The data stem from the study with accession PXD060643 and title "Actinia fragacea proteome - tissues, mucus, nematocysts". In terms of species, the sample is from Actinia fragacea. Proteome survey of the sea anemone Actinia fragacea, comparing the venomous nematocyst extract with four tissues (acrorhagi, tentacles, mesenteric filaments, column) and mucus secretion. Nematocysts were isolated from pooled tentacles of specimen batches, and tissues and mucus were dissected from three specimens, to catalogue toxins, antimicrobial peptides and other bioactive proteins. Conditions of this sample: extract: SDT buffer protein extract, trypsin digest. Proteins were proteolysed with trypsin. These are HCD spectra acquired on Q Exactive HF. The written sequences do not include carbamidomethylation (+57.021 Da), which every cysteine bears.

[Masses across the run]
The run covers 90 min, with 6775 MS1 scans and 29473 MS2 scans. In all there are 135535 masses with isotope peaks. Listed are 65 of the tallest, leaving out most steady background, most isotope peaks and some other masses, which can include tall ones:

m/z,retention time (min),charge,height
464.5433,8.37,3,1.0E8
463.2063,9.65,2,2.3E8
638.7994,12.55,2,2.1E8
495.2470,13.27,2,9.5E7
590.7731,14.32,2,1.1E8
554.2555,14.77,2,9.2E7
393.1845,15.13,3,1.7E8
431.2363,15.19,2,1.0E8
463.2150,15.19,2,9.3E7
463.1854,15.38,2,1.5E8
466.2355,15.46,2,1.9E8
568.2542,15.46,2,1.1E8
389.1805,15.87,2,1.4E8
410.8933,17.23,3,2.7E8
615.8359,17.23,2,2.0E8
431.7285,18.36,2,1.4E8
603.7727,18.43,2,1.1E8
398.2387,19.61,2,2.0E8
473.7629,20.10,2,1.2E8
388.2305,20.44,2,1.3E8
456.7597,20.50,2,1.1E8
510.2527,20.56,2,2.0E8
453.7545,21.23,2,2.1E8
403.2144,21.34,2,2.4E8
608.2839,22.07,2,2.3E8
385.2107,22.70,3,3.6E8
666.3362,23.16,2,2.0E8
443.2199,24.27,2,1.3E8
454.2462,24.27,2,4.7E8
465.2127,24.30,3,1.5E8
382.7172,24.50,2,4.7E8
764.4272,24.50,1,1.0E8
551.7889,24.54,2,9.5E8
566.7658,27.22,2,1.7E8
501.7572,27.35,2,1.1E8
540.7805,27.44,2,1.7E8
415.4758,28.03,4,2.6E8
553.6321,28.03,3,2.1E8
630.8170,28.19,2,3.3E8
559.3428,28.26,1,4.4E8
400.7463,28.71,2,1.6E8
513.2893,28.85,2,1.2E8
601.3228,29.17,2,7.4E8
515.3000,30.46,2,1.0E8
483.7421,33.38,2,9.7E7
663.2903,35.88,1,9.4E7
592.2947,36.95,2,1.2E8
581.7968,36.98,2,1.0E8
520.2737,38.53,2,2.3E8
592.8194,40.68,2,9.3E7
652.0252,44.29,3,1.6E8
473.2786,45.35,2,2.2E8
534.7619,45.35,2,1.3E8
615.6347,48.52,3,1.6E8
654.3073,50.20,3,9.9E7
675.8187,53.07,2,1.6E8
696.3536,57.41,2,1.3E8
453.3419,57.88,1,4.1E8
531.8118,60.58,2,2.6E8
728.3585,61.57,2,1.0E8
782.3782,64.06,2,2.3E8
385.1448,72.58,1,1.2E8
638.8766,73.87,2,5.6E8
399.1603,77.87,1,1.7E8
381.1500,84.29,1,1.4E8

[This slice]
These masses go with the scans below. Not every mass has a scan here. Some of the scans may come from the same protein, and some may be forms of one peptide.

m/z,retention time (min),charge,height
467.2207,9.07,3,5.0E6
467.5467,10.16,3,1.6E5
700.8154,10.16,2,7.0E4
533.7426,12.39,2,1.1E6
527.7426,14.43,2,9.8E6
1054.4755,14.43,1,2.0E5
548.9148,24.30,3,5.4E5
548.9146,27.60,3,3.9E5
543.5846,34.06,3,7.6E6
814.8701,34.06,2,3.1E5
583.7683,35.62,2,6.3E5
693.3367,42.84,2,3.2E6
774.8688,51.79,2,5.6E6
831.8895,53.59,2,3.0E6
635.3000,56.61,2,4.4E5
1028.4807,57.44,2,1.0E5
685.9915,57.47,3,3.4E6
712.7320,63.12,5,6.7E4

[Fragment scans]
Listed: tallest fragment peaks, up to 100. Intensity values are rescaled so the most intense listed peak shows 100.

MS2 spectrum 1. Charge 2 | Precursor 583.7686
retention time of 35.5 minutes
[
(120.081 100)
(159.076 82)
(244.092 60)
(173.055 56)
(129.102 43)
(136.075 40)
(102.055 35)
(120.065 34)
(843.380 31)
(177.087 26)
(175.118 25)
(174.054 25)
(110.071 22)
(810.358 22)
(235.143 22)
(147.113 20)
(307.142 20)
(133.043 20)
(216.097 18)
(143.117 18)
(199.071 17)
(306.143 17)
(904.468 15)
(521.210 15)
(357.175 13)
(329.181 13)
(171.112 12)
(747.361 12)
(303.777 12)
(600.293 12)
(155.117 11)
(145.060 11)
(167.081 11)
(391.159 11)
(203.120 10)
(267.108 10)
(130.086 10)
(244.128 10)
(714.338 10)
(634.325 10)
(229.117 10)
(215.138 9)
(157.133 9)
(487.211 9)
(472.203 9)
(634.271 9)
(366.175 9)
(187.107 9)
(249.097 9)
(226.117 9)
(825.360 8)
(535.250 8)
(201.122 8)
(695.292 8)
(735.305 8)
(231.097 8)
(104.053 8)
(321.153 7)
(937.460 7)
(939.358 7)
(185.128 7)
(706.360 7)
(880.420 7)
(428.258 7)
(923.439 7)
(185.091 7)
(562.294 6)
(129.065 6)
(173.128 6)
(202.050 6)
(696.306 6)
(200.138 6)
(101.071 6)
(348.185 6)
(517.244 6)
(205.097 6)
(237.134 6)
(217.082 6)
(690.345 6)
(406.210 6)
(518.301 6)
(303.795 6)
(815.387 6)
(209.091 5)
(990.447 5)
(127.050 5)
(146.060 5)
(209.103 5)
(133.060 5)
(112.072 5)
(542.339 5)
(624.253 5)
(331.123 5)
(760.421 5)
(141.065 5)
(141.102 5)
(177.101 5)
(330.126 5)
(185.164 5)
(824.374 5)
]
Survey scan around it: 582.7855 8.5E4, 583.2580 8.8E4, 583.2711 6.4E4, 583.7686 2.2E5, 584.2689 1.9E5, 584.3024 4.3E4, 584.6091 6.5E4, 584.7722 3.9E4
Marked peaks: 120.081 Imm-F, 159.076 y2-H2O, 244.092 b3, 173.055 b2, 102.055 y1-H2O, 120.065 y1, 843.380 b8, 177.087 y2, 810.358 y7, 216.097 a3, 306.143 y3-H2O, 357.175 b4, 329.181 a4, 600.293 b6, 145.060 a2, 391.159 int NEF, 244.128 int DK, 714.338 b7, 229.117 int LD, 157.133 int AL-CO, 487.211 b9-NH3++, 472.203 b5, 201.122 int LD-CO, 185.128 int AL, 923.439 y8, 129.065 int GA, 101.071 int GA-CO, 517.244 y10-H2O++, 205.097 int FG, 815.387 a8, 990.447 b9, 177.101 int FG-CO
Likeliest peptide: DGALDKNEFGT
Chance of being right: 0.99
Alternatives: nothing close
From: Reticulocalbin-3 (LOC116294961, A0A6P8HQ76, Actinia tenebrosa)

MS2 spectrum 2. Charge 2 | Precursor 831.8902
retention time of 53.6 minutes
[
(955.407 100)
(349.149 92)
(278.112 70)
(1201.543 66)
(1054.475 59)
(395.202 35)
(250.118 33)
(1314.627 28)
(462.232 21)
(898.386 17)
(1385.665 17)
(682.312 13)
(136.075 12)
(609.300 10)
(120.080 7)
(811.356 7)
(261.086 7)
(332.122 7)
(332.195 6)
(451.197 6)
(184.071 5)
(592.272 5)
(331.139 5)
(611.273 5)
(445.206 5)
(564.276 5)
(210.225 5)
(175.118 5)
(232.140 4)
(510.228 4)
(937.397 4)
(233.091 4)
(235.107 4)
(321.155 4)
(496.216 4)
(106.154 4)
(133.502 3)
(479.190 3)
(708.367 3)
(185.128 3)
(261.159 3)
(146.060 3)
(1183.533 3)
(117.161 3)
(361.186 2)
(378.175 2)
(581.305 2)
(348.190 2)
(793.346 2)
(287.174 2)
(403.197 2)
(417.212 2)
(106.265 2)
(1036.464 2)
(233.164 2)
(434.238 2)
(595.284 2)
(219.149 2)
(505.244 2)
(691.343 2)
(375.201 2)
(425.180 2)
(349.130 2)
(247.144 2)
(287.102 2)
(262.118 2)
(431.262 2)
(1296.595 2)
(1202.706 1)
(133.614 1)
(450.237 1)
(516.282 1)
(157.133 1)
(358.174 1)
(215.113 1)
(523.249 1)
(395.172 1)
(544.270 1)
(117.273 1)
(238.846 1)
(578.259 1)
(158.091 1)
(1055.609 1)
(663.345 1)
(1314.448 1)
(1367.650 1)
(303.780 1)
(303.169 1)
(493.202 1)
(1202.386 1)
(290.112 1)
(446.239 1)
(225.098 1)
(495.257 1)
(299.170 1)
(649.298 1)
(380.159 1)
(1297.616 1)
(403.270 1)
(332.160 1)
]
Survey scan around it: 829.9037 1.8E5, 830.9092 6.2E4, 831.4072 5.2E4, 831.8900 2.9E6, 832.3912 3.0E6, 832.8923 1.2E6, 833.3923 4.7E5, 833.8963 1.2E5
Marked peaks: 955.407 y9, 349.149 b3, 278.112 b2, 1201.543 y11, 1054.475 y10, 395.202 y3, 250.118 a2, 1314.627 y12, 462.232 b4, 898.386 y8, 1385.665 y13, 682.312 y6, 136.075 Imm-Y, 609.300 b5, 120.080 Imm-F, 811.356 y7, 261.086 b2-NH3, 332.122 b3-NH3, 332.195 int ALF, 592.272 b5-NH3, 331.139 b3-H2O, 611.273 y5, 445.206 b4-NH3, 175.118 y1, 232.140 y2, 510.228 y4, 937.397 y9-H2O, 235.107 int YA, 321.155 a3, 708.367 b6, 185.128 int AL, 261.159 int LF, 1183.533 y11-H2O, 378.175 y3-NH3, 581.305 a5, 348.190 int YAL, 793.346 y7-H2O, 1036.464 y10-H2O, 233.164 int LF-CO, 434.238 a4, 219.149 int FV-CO, 691.343 b6-NH3, 247.144 int FV, 431.262 int ALFV, 157.133 int AL-CO, 215.113 y2-NH3, 158.091 y1-NH3, 1367.650 y13-H2O, 493.202 y4-NH3, 495.257 int YALF, 649.298 y12-NH3++
Likeliest peptide: NYALFVGSEATDYGR
Chance of being right: 0.99
Alternatives: nothing close
From: Reticulocalbin-3 (LOC116294961, A0A6P8HQ76, Actinia tenebrosa)

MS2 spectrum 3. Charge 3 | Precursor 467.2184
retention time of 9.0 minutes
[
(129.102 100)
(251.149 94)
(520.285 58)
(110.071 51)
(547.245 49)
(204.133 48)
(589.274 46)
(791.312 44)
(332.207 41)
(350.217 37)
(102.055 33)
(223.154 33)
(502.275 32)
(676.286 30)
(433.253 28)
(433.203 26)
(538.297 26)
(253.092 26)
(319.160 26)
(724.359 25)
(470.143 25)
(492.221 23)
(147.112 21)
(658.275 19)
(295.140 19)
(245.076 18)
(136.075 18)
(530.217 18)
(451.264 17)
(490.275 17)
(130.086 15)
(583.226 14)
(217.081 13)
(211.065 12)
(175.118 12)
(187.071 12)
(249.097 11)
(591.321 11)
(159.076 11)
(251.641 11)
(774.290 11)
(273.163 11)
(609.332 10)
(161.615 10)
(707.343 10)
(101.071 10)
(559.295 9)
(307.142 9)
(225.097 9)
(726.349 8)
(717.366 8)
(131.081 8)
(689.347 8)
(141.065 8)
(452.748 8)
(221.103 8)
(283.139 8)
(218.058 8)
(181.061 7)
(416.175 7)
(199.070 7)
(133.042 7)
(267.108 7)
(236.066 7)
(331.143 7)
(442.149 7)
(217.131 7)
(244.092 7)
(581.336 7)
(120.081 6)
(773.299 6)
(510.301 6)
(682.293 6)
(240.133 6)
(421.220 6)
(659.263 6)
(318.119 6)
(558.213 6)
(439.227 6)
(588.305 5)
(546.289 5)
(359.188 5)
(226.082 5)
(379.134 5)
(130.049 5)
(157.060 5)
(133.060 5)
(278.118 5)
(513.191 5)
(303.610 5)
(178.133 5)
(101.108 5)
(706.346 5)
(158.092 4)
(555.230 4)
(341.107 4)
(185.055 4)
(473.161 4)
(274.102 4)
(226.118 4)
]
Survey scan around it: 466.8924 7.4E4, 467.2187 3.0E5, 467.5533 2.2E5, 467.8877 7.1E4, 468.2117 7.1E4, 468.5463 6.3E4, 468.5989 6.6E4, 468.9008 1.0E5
Marked peaks: 129.102 y1-H2O, 251.149 b2, 520.285 b5-H2O, 110.071 Imm-H, 547.245 y5, 204.133 y2, 791.312 y7, 332.207 b3-H2O, 350.217 b3, 102.055 Imm-E, 223.154 a2, 676.286 y6, 433.253 b4-H2O, 433.203 y4, 538.297 b5, 319.160 y3, 724.359 b7, 147.112 y1, 658.275 y6-H2O, 245.076 int DE, 530.217 y5-NH3, 451.264 b4, 130.086 y1-NH3, 217.081 int DE-CO, 187.071 int AD, 591.321 b6-H2O, 159.076 int SA, 774.290 y7-NH3, 609.332 b6, 131.081 int SA-CO, 141.065 int SA-H2O, 416.175 y4-NH3, 217.131 b4-H2O++, 244.092 int EN, 581.336 a6, 773.299 y7-H2O, 510.301 a5, 659.263 y6-NH3, 226.082 int EN-H2O, 101.108 Imm-K, 706.346 b7-H2O, 473.161 int DENN, 274.102 int SAD
Likeliest peptide: HLVTSADENNDGK
Chance of being right: 0.99
Alternatives: nothing close
From: Reticulocalbin-3 (LOC116294961, A0A6P8HQ76, Actinia tenebrosa)

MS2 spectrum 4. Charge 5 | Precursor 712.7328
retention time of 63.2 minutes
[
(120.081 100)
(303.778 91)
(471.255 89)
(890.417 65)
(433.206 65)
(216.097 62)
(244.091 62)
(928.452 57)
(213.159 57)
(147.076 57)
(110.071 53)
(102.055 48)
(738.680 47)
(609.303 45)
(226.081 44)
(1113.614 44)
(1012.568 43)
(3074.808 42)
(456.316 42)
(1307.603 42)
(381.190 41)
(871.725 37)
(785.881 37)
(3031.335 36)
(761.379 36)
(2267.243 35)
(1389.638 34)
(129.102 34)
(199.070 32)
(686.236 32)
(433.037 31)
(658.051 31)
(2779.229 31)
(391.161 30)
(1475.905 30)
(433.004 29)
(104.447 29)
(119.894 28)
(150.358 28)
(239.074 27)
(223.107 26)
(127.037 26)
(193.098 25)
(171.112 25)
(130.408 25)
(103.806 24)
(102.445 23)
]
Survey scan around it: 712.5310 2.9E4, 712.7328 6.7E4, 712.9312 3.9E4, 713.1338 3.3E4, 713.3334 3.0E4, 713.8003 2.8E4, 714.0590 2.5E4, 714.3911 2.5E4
Marked peaks: 120.081 Imm-F, 890.417 y7, 216.097 a2, 244.091 b2, 928.452 y16++, 110.071 Imm-H, 102.055 Imm-E, 226.081 b2-H2O, 381.190 y6++, 871.725 y23+++, 785.881 y13++, 761.379 y6, 129.102 y1-H2O, 391.161 b3
Likeliest peptide: NEFGTFLHPESSPEMGDIHVTETIEDIDRDK with an M+1 precursor
Chance of being right: 0.60
Alternatives: nothing close
From: Reticulocalbin-3 (LOC116294961, A0A6P8HQ76, Actinia tenebrosa), if the peptide is right

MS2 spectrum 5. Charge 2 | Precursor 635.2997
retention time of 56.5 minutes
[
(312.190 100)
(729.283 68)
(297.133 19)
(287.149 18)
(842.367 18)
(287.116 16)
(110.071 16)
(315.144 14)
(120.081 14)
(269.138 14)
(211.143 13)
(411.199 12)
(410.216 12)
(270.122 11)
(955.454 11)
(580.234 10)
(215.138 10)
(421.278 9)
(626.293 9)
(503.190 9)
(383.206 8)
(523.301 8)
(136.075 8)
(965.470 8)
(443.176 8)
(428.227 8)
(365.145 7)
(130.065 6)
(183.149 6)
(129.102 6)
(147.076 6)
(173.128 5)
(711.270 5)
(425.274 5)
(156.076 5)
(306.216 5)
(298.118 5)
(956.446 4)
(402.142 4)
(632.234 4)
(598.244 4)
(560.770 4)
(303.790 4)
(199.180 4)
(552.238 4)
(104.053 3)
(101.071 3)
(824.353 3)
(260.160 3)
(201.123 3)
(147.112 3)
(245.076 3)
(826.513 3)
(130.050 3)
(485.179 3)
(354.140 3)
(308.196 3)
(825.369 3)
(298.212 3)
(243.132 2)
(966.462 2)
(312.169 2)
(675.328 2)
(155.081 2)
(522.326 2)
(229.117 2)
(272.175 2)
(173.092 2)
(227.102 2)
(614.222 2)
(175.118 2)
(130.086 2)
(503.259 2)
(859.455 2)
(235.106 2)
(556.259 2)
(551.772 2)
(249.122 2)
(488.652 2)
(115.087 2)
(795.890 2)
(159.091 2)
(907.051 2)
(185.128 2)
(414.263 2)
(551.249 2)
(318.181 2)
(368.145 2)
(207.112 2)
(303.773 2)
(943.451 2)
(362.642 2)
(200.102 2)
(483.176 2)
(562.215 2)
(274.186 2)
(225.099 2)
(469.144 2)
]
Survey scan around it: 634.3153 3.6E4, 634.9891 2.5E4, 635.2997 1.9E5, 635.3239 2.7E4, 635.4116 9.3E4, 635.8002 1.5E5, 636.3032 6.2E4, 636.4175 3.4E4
Marked peaks: 729.283 y6, 297.133 b2-H2O, 287.149 a2, 842.367 y7, 287.116 y2, 110.071 Imm-H, 315.144 b2, 211.143 int LP, 411.199 b3-NH3, 410.216 b3-H2O, 955.454 y8, 580.234 int PETDH, 626.293 precursor-H2O++, 503.190 y4, 523.301 b4-H2O, 965.470 b8-H2O, 443.176 int PETD, 428.227 b3, 365.145 y6++, 183.149 int LP-CO, 711.270 y6-H2O, 298.118 b2-NH3, 402.142 y3, 632.234 y5, 560.770 b9++, 104.053 Imm-M, 101.071 a1, 824.353 y7-H2O, 485.179 y4-H2O, 354.140 int TDH, 227.102 int PE, 614.222 y5-H2O, 551.772 b9-H2O++, 159.091 Imm-W
Likeliest peptide: QWILPETDHM
Chance of being right: 0.99
Alternatives: nothing close
From: Reticulocalbin-3 (LOC116294961, A0A6P8HQ76, Actinia tenebrosa)

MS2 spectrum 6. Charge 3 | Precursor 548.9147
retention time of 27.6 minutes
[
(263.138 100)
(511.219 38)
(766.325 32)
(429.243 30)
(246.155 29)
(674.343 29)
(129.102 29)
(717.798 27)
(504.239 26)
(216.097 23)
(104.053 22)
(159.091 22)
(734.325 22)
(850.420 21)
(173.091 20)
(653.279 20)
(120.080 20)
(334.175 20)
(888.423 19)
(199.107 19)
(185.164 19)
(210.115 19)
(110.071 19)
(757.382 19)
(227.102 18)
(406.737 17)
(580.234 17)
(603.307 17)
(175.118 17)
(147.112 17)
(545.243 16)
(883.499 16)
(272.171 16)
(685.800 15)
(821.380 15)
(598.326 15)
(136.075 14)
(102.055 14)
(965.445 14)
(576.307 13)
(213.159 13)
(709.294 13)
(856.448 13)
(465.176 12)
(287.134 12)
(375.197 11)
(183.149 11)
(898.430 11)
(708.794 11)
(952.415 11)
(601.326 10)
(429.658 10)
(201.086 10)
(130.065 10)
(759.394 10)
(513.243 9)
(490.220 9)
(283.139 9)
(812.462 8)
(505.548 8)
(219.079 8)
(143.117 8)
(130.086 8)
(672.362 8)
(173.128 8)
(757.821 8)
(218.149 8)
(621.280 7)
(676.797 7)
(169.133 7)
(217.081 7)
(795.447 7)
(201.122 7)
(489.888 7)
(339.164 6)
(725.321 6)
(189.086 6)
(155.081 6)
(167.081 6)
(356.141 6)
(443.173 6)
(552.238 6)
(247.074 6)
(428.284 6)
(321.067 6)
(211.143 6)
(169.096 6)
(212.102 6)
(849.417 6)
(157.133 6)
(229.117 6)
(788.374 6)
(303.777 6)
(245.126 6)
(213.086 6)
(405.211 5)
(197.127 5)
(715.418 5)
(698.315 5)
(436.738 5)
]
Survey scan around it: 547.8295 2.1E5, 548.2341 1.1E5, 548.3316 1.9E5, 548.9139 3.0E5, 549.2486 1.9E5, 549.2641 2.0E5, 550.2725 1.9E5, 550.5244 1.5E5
Marked peaks: 511.219 y13+++, 766.325 y13++, 246.155 y2, 674.343 y6, 717.798 y12++, 504.239 y4, 104.053 Imm-M, 734.325 y13-CH4SO++, 653.279 y11++, 888.423 y8-CH4SO, 110.071 Imm-H, 757.382 y7-CH4SO, 580.234 int PETDH, 603.307 y5, 175.118 y1, 545.243 y9++, 685.800 y12-CH4SO++, 821.380 y7, 102.055 Imm-E, 709.294 y12-H2O++ M+1, 375.197 y3, 183.149 a2, 708.794 y12-H2O++, 952.415 y8, 513.243 y9-CH4SO++, 621.280 y11-CH4SO++, 443.173 int PETD, 211.143 b2
Likeliest peptide: LPETDHMM[+15.9949]AVEEAR
Chance of being right: 0.95
Alternatives: nothing close
From: Reticulocalbin-3 (LOC116294961, A0A6P8HQ76, Actinia tenebrosa)

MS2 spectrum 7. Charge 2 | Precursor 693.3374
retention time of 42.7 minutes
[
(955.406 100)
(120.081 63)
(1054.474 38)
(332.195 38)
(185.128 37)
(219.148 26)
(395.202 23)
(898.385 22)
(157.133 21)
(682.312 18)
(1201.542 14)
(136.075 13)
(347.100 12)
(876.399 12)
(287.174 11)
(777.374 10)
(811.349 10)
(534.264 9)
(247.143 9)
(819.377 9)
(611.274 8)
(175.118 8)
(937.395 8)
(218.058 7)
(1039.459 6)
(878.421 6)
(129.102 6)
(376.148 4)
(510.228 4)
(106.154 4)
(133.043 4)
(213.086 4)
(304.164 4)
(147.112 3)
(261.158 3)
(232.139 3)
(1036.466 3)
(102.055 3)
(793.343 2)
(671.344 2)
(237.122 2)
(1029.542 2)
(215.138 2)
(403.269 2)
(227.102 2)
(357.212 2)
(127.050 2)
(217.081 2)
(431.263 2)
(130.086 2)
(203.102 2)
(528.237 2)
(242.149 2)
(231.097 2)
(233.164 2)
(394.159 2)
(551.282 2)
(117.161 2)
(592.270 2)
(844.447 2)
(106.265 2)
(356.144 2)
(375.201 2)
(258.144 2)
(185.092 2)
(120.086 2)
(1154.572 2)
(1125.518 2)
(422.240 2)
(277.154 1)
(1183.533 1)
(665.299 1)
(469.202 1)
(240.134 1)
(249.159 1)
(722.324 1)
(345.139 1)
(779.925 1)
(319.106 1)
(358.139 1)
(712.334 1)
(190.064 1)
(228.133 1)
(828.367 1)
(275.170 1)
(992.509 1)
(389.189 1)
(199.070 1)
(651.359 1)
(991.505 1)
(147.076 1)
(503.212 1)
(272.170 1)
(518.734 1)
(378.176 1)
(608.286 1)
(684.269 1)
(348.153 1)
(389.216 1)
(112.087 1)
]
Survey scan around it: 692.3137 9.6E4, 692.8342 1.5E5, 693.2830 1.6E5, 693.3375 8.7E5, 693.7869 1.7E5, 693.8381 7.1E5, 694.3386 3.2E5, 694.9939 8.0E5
Relative to scan 2, the neutral mass is about 277.11 Da lighter. Recurring here: that scan's y4, y5, y6, y7, y8, y9, y10 and y11. Shifted by that mass: scan 2's b4 to 185.128 (b2 here), b5 to 332.195 (b3 here), b6 to 431.263 (b4 here).
Marked peaks: 955.406 y9, 120.081 Imm-F, 1054.474 y10, 332.195 b3, 185.128 b2, 219.148 int FV-CO, 395.202 y3, 898.385 y8, 157.133 a2, 682.312 y6, 1201.542 y11, 136.075 Imm-Y, 811.349 y7, 247.143 int FV, 611.274 y5, 175.118 y1, 937.395 y9-H2O, 510.228 y4, 304.164 int FVG, 261.158 int LF, 232.139 y2, 1036.466 y10-H2O, 102.055 Imm-E, 793.343 y7-H2O, 403.269 a4, 217.081 int SE, 431.263 b4, 233.164 int LF-CO, 592.270 y11-H2O++, 1183.533 y11-H2O, 469.202 y9-H2O++, 345.139 int GSEA, 199.070 int SE-H2O, 518.734 y10-H2O++, 378.176 y3-NH3, 112.087 Imm-R-NH3
Likeliest peptide: ALFVGSEATDYGR
Chance of being right: 0.99
Alternatives: nothing close
From: Reticulocalbin-3 (LOC116294961, A0A6P8HQ76, Actinia tenebrosa)

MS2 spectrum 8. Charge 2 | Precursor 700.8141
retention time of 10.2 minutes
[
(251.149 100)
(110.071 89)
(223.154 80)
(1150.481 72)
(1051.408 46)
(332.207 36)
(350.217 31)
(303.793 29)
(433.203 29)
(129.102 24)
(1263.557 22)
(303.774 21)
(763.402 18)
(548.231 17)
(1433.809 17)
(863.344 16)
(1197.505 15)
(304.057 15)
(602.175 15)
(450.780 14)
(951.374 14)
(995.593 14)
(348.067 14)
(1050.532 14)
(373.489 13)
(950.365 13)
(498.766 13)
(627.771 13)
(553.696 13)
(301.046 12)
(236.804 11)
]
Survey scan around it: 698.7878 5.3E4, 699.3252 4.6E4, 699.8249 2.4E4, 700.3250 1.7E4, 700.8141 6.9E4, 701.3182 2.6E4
Relative to scan 3, the neutral mass is about 0.98 Da heavier. The peaks in common include that scan's b2, b3 and y4. Shifted by that mass: that scan's y5 to 548.231.
Marked peaks: 251.149 b2, 110.071 Imm-H, 223.154 a2, 1150.481 y11, 1051.408 y10, 332.207 b3-H2O, 350.217 b3, 433.203 y4, 129.102 y1-H2O, 1263.557 y12, 548.231 y5, 863.344 y8, 1197.505 b11, 951.374 y9 M+1, 950.365 y9, 627.771 b12++
Likeliest peptide: HLVTSADEN[+0.9840]NDGK
Chance of being right: 0.95
Alternatives: nothing close
From: Reticulocalbin-3 (LOC116294961, A0A6P8HQ76, Actinia tenebrosa)

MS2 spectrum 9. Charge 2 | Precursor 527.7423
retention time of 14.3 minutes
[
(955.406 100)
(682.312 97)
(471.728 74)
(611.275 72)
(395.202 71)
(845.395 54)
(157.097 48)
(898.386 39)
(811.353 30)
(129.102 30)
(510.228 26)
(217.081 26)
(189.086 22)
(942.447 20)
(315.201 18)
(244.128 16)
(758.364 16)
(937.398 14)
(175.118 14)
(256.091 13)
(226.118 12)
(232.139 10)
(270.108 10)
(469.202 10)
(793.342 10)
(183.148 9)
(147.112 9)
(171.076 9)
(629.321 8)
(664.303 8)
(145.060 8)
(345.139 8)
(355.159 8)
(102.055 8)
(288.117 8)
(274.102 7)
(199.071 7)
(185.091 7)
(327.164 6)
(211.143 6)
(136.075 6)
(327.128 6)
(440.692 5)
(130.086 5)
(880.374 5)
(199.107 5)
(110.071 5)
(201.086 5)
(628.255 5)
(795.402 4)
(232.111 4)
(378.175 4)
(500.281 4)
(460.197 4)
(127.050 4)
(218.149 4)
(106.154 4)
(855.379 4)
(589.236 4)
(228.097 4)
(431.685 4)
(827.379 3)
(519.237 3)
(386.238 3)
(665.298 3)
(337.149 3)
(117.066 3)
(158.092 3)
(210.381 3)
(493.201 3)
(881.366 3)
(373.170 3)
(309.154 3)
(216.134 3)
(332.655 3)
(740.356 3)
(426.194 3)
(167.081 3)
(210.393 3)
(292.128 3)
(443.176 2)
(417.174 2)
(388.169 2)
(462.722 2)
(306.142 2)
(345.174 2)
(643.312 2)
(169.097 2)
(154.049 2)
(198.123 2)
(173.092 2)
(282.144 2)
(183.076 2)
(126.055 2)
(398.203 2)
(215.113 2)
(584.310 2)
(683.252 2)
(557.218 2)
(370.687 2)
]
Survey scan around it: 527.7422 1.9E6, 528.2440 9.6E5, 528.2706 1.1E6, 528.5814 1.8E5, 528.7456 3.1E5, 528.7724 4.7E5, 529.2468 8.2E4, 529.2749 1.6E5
Relative to scan 7, the neutral mass is about 331.19 Da lighter. The peaks in common include that scan's y2, y3, y4, y5, y6, y7, y8 and y9.
Marked peaks: 955.406 y9, 682.312 y6, 611.275 y5, 395.202 y3, 157.097 b2, 898.386 y8, 811.353 y7, 129.102 a2, 510.228 y4, 217.081 int SE, 189.086 int SE-CO, 244.128 b3, 937.398 y9-H2O, 175.118 y1, 256.091 int GSE-H2O, 226.118 b3-H2O, 232.139 y2, 270.108 int SEA-H2O, 469.202 y9-H2O++, 793.342 y7-H2O, 664.303 y6-H2O, 145.060 int GS, 345.139 int GSEA, 355.159 b4-H2O, 102.055 Imm-E, 288.117 int SEA, 274.102 int GSE, 199.071 int SE-H2O, 136.075 Imm-Y, 440.692 y8-H2O++, 201.086 int EA, 378.175 y3-NH3, 127.050 int GS-H2O, 117.066 int GS-CO, 158.092 y1-NH3, 493.201 y4-NH3, 881.366 y8-NH3, 373.170 b4, 216.134 a3, 332.655 y6-H2O++, 426.194 b5-H2O, 306.142 y5++, 345.174 a4, 173.092 int AT, 183.076 int EA-H2O, 215.113 y2-NH3
Likeliest peptide: VGSEATDYGR
Chance of being right: 0.99
Alternatives: nothing close
From: Reticulocalbin-3 (LOC116294961, A0A6P8HQ76, Actinia tenebrosa)

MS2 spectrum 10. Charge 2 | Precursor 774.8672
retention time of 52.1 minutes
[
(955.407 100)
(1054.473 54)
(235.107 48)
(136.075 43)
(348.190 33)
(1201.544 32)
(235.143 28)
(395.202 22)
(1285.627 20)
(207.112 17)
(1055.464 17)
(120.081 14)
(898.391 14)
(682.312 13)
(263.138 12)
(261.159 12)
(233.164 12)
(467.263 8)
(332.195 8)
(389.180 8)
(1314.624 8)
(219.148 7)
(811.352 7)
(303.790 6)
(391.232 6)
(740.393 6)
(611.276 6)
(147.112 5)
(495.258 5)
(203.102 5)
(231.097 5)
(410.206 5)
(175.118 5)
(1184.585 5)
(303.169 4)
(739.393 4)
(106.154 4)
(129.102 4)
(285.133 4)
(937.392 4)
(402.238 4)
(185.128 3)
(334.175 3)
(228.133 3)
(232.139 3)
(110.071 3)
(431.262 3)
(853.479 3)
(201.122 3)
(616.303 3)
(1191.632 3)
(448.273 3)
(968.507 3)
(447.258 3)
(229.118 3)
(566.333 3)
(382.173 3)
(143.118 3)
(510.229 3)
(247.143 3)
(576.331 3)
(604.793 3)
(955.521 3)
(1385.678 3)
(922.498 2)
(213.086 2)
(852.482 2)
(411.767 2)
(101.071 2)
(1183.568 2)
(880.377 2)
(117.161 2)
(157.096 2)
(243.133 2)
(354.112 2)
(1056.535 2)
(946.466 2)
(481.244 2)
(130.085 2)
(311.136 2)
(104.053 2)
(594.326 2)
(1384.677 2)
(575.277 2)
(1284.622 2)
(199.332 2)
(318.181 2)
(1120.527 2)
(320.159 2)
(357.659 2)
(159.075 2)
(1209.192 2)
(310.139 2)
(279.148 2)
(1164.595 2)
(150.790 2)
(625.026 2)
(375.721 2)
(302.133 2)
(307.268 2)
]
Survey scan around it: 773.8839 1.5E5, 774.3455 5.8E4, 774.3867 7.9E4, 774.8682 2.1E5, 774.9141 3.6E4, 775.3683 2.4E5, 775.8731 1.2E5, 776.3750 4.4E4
Against scan 2, this peptide measures about 114.05 Da lighter. The peaks in common include scan 2's y5, y6, y7, y8, y9, y10, y11 and y12. Moved by the same mass: scan 2's b3 to 235.107 (b2 here), b4 to 348.190 (b3 here), b5 to 495.258 (b4 here), b6 to 594.326 (b5 here).
Marked peaks: 955.407 y9, 1054.473 y10, 235.107 b2, 136.075 Imm-Y, 348.190 b3, 1201.544 y11, 395.202 y3, 207.112 a2, 120.081 Imm-F, 898.391 y8, 682.312 y6, 261.159 int LF, 233.164 int LF-CO, 467.263 a4, 332.195 int ALF, 1314.624 y12, 219.148 int FV-CO, 811.352 y7, 611.276 y5, 495.258 b4, 175.118 y1, 129.102 int VG-CO, 937.392 y9-H2O, 185.128 int AL, 232.139 y2, 431.262 int ALFV, 566.333 a5, 510.229 y4, 247.143 int FV, 880.377 y8-H2O, 157.096 int VG, 594.326 b5, 302.133 int EAT
Likeliest peptide: YALFVGSEATDYGR
Chance of being right: 0.99
Alternatives: nothing close
From: Reticulocalbin-3 (LOC116294961, A0A6P8HQ76, Actinia tenebrosa)

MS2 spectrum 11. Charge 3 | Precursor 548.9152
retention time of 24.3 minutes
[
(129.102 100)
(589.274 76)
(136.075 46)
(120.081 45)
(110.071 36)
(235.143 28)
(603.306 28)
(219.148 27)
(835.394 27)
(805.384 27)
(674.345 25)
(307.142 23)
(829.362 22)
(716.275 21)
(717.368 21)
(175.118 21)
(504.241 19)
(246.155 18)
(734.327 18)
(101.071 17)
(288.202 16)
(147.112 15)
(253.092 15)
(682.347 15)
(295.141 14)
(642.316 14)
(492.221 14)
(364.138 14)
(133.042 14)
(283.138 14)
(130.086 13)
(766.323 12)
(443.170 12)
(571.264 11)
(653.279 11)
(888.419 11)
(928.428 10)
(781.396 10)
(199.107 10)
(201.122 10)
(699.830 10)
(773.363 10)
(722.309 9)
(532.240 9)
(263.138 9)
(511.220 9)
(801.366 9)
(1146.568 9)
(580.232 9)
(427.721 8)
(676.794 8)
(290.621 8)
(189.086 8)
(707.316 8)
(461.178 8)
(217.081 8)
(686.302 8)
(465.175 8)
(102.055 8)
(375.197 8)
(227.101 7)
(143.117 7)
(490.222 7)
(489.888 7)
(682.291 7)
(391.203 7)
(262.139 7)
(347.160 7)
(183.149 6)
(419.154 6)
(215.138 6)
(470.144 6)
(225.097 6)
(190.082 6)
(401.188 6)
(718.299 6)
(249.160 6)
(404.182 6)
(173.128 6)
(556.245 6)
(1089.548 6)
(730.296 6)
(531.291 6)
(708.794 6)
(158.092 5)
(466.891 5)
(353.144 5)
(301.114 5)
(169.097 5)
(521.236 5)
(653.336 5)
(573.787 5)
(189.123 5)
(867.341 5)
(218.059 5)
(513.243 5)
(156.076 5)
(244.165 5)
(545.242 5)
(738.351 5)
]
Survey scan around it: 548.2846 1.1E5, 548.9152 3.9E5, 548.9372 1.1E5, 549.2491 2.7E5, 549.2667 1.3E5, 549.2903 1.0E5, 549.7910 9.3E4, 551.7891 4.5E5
The same precursor as scan 6, but 3 min earlier. A modification may sit on another residue here, which would move the fragments between the two sites. Recurring here: scan 6's y3, y4, y5, y6, y9++, y11++, y13++ and y13+++.
Marked peaks: 110.071 Imm-H, 603.306 y5, 805.384 y7, 674.345 y6, 175.118 y1, 504.241 y4, 246.155 y2, 734.327 y13-CH4SO++, 766.323 y13++, 653.279 y11++, 888.419 y8-CH4SO, 511.220 y13+++, 102.055 Imm-E, 375.197 y3, 347.160 b6++, 183.149 a2, 708.794 y12-H2O++, 158.092 y1-NH3, 513.243 y9-CH4SO++, 545.242 y9++
Likeliest peptide: LPETDHM[+15.9949]MAVEEAR
Chance of being right: 0.95
Alternatives: nothing close
From: Reticulocalbin-3 (LOC116294961, A0A6P8HQ76, Actinia tenebrosa)

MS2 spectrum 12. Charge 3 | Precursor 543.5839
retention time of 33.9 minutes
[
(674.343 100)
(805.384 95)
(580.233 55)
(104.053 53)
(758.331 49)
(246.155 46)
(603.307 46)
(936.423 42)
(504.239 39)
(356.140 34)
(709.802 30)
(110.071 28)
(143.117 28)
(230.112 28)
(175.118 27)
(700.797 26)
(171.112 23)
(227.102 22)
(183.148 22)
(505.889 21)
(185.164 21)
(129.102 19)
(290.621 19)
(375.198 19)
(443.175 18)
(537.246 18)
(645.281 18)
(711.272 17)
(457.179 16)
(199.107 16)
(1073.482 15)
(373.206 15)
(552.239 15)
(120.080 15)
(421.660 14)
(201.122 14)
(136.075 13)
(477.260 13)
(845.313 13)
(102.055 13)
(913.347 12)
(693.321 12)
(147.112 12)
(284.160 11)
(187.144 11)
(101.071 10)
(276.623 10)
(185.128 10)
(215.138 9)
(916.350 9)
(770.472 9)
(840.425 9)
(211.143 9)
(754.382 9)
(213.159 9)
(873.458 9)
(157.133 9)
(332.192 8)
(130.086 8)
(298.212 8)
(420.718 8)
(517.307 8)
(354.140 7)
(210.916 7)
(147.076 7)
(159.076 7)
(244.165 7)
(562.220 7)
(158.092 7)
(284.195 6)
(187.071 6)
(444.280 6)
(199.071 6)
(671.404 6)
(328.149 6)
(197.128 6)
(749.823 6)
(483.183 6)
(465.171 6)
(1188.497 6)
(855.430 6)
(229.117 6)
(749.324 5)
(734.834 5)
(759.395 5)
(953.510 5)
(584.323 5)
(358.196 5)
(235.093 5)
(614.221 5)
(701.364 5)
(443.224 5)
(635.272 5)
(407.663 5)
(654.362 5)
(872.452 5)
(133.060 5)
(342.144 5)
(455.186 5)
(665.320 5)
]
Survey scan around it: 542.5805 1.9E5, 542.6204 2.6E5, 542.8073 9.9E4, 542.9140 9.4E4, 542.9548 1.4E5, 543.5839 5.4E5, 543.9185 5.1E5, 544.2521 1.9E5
Against scan 6, this peptide measures about 15.99 Da lighter. Recurring here: that scan's b2, y1, y2, y3, y4, y5 and y6. Shifted by that mass, divided by the ion's charge: scan 6's y7 to 805.384, y8 to 936.423, y9++ to 537.246, y11++ to 645.281, y12++ to 709.802.
Marked peaks: 674.343 y6, 805.384 y7, 580.233 int PETDH, 104.053 Imm-M, 758.331 y13++, 246.155 y2, 603.307 y5, 936.423 y8, 504.239 y4, 709.802 y12++, 110.071 Imm-H, 143.117 int AV-CO, 175.118 y1, 700.797 y12-H2O++, 171.112 int AV, 227.102 int PE, 183.148 a2, 505.889 y13+++, 375.198 y3, 443.175 int PETD, 537.246 y9++, 645.281 y11++, 711.272 int PETDHM, 199.107 int PE-CO, 1073.482 y9, 201.122 int VE-CO, 102.055 Imm-E, 693.321 b6, 211.143 b2, 354.140 int TDH, 158.092 y1-NH3, 328.149 int PET, 749.823 y13-H2O++ M+1, 483.183 int ETDH, 229.117 int VE, 749.324 y13-H2O++, 665.320 a6
Likeliest peptide: LPETDHMMAVEEAR
Chance of being right: 0.99
Alternatives: nothing close
From: Reticulocalbin-3 (LOC116294961, A0A6P8HQ76, Actinia tenebrosa)

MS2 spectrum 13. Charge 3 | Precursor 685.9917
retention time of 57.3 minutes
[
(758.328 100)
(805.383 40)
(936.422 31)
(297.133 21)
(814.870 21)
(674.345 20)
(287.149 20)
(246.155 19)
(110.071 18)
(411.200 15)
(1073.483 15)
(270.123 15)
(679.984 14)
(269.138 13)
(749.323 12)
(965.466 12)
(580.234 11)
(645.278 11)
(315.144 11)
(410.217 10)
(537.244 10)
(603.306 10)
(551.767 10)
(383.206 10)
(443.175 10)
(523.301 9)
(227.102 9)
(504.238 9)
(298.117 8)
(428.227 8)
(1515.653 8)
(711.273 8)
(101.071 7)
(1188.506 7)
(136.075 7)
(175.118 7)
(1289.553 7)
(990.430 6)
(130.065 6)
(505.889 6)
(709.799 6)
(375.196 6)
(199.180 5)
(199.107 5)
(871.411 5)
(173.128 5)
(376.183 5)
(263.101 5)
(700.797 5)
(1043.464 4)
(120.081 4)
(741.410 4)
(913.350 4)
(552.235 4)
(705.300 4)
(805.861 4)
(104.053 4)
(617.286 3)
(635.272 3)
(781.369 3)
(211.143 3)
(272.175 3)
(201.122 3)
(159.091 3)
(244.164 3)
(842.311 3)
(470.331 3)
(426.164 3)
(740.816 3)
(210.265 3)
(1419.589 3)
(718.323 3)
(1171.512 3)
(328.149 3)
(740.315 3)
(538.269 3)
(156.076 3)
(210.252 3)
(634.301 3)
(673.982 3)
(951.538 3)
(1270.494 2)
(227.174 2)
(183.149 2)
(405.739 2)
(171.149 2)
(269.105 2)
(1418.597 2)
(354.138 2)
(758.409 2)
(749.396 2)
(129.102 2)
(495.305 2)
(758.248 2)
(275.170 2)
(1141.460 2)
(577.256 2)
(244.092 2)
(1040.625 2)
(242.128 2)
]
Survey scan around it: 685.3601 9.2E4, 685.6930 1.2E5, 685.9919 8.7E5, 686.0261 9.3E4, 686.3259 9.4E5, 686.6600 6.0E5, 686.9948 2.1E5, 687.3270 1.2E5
Compared with scan 12, the neutral mass is about 427.22 Da heavier. Recurring here: that scan's y6, y7, y8, y9, y9++, y11++, y12++ and y13++.
Marked peaks: 758.328 y13++, 805.383 y7, 936.422 y8, 297.133 b2-H2O, 814.870 y14++, 674.345 y6, 287.149 a2, 246.155 y2, 110.071 Imm-H, 411.200 b3-NH3, 1073.483 y9, 679.984 precursor-H2O+++, 749.323 y13-H2O++, 965.466 b8-H2O, 580.234 int PETDH, 645.278 y11++, 315.144 b2, 410.217 b3-H2O, 537.244 y9++, 603.306 y5, 551.767 b9-H2O++, 443.175 int PETD, 523.301 b4-H2O, 227.102 int PE, 504.238 y4, 298.117 b2-NH3, 428.227 b3, 1515.653 y13, 711.273 int PETDHM, 101.071 a1, 1188.506 y10, 175.118 y1, 1289.553 y11, 709.799 y12++, 375.196 y3, 199.180 int IL-CO, 199.107 int PE-CO, 871.411 y15++, 700.797 y12-H2O++, 805.861 y14-H2O++, 104.053 Imm-M, 617.286 b10-H2O++, 211.143 int LP, 159.091 Imm-W, 1419.589 y12 M+1, 718.323 b12-H2O++, 328.149 int PET, 227.174 int IL, 183.149 int LP-CO, 269.105 int HM, 1418.597 y12, 354.138 int TDH, 749.396 b6-H2O
Likeliest peptide: QWILPETDHMMAVEEAR
Chance of being right: 0.99
Alternatives: nothing close
From: Reticulocalbin-3 (LOC116294961, A0A6P8HQ76, Actinia tenebrosa)

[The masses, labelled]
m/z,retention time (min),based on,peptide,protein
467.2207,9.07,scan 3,HLVTSADENNDGK,Reticulocalbin-3 (A0A6P8HQ76)
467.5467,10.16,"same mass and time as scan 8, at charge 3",HLVTSADEN[+0.9840]NDGK,Reticulocalbin-3 (A0A6P8HQ76)
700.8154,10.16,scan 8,HLVTSADEN[+0.9840]NDGK,Reticulocalbin-3 (A0A6P8HQ76)
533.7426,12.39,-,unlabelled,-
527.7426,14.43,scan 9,VGSEATDYGR,Reticulocalbin-3 (A0A6P8HQ76)
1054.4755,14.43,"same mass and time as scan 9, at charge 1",VGSEATDYGR,Reticulocalbin-3 (A0A6P8HQ76)
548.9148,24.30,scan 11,LPETDHM[+15.9949]MAVEEAR,Reticulocalbin-3 (A0A6P8HQ76)
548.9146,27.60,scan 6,LPETDHMM[+15.9949]AVEEAR,Reticulocalbin-3 (A0A6P8HQ76)
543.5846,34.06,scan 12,LPETDHMMAVEEAR,Reticulocalbin-3 (A0A6P8HQ76)
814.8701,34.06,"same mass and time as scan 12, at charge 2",LPETDHMMAVEEAR,Reticulocalbin-3 (A0A6P8HQ76)
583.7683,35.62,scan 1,DGALDKNEFGT,Reticulocalbin-3 (A0A6P8HQ76)
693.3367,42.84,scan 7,ALFVGSEATDYGR,Reticulocalbin-3 (A0A6P8HQ76)
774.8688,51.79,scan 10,YALFVGSEATDYGR,Reticulocalbin-3 (A0A6P8HQ76)
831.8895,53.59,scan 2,NYALFVGSEATDYGR,Reticulocalbin-3 (A0A6P8HQ76)
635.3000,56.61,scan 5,QWILPETDHM,Reticulocalbin-3 (A0A6P8HQ76)
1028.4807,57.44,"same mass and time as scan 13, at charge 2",QWILPETDHMMAVEEAR,Reticulocalbin-3 (A0A6P8HQ76)
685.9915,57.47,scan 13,QWILPETDHMMAVEEAR,Reticulocalbin-3 (A0A6P8HQ76)
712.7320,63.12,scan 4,NEFGTFLHPESSPEMGDIHVTETIEDIDRDK with an M+1 precursor (uncertain),"Reticulocalbin-3 (A0A6P8HQ76), if the peptide is right"

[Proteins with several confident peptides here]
- Scans 1, 2, 3, 5, 6, 7, 8, 9, 10, 11, 12 and 13: 9 peptides of Reticulocalbin-3 (LOC116294961, A0A6P8HQ76, Actinia tenebrosa). These scans cover residues 164-174, 251-280 and 289-303 of its 310 residues. Scan 4 may belong here too.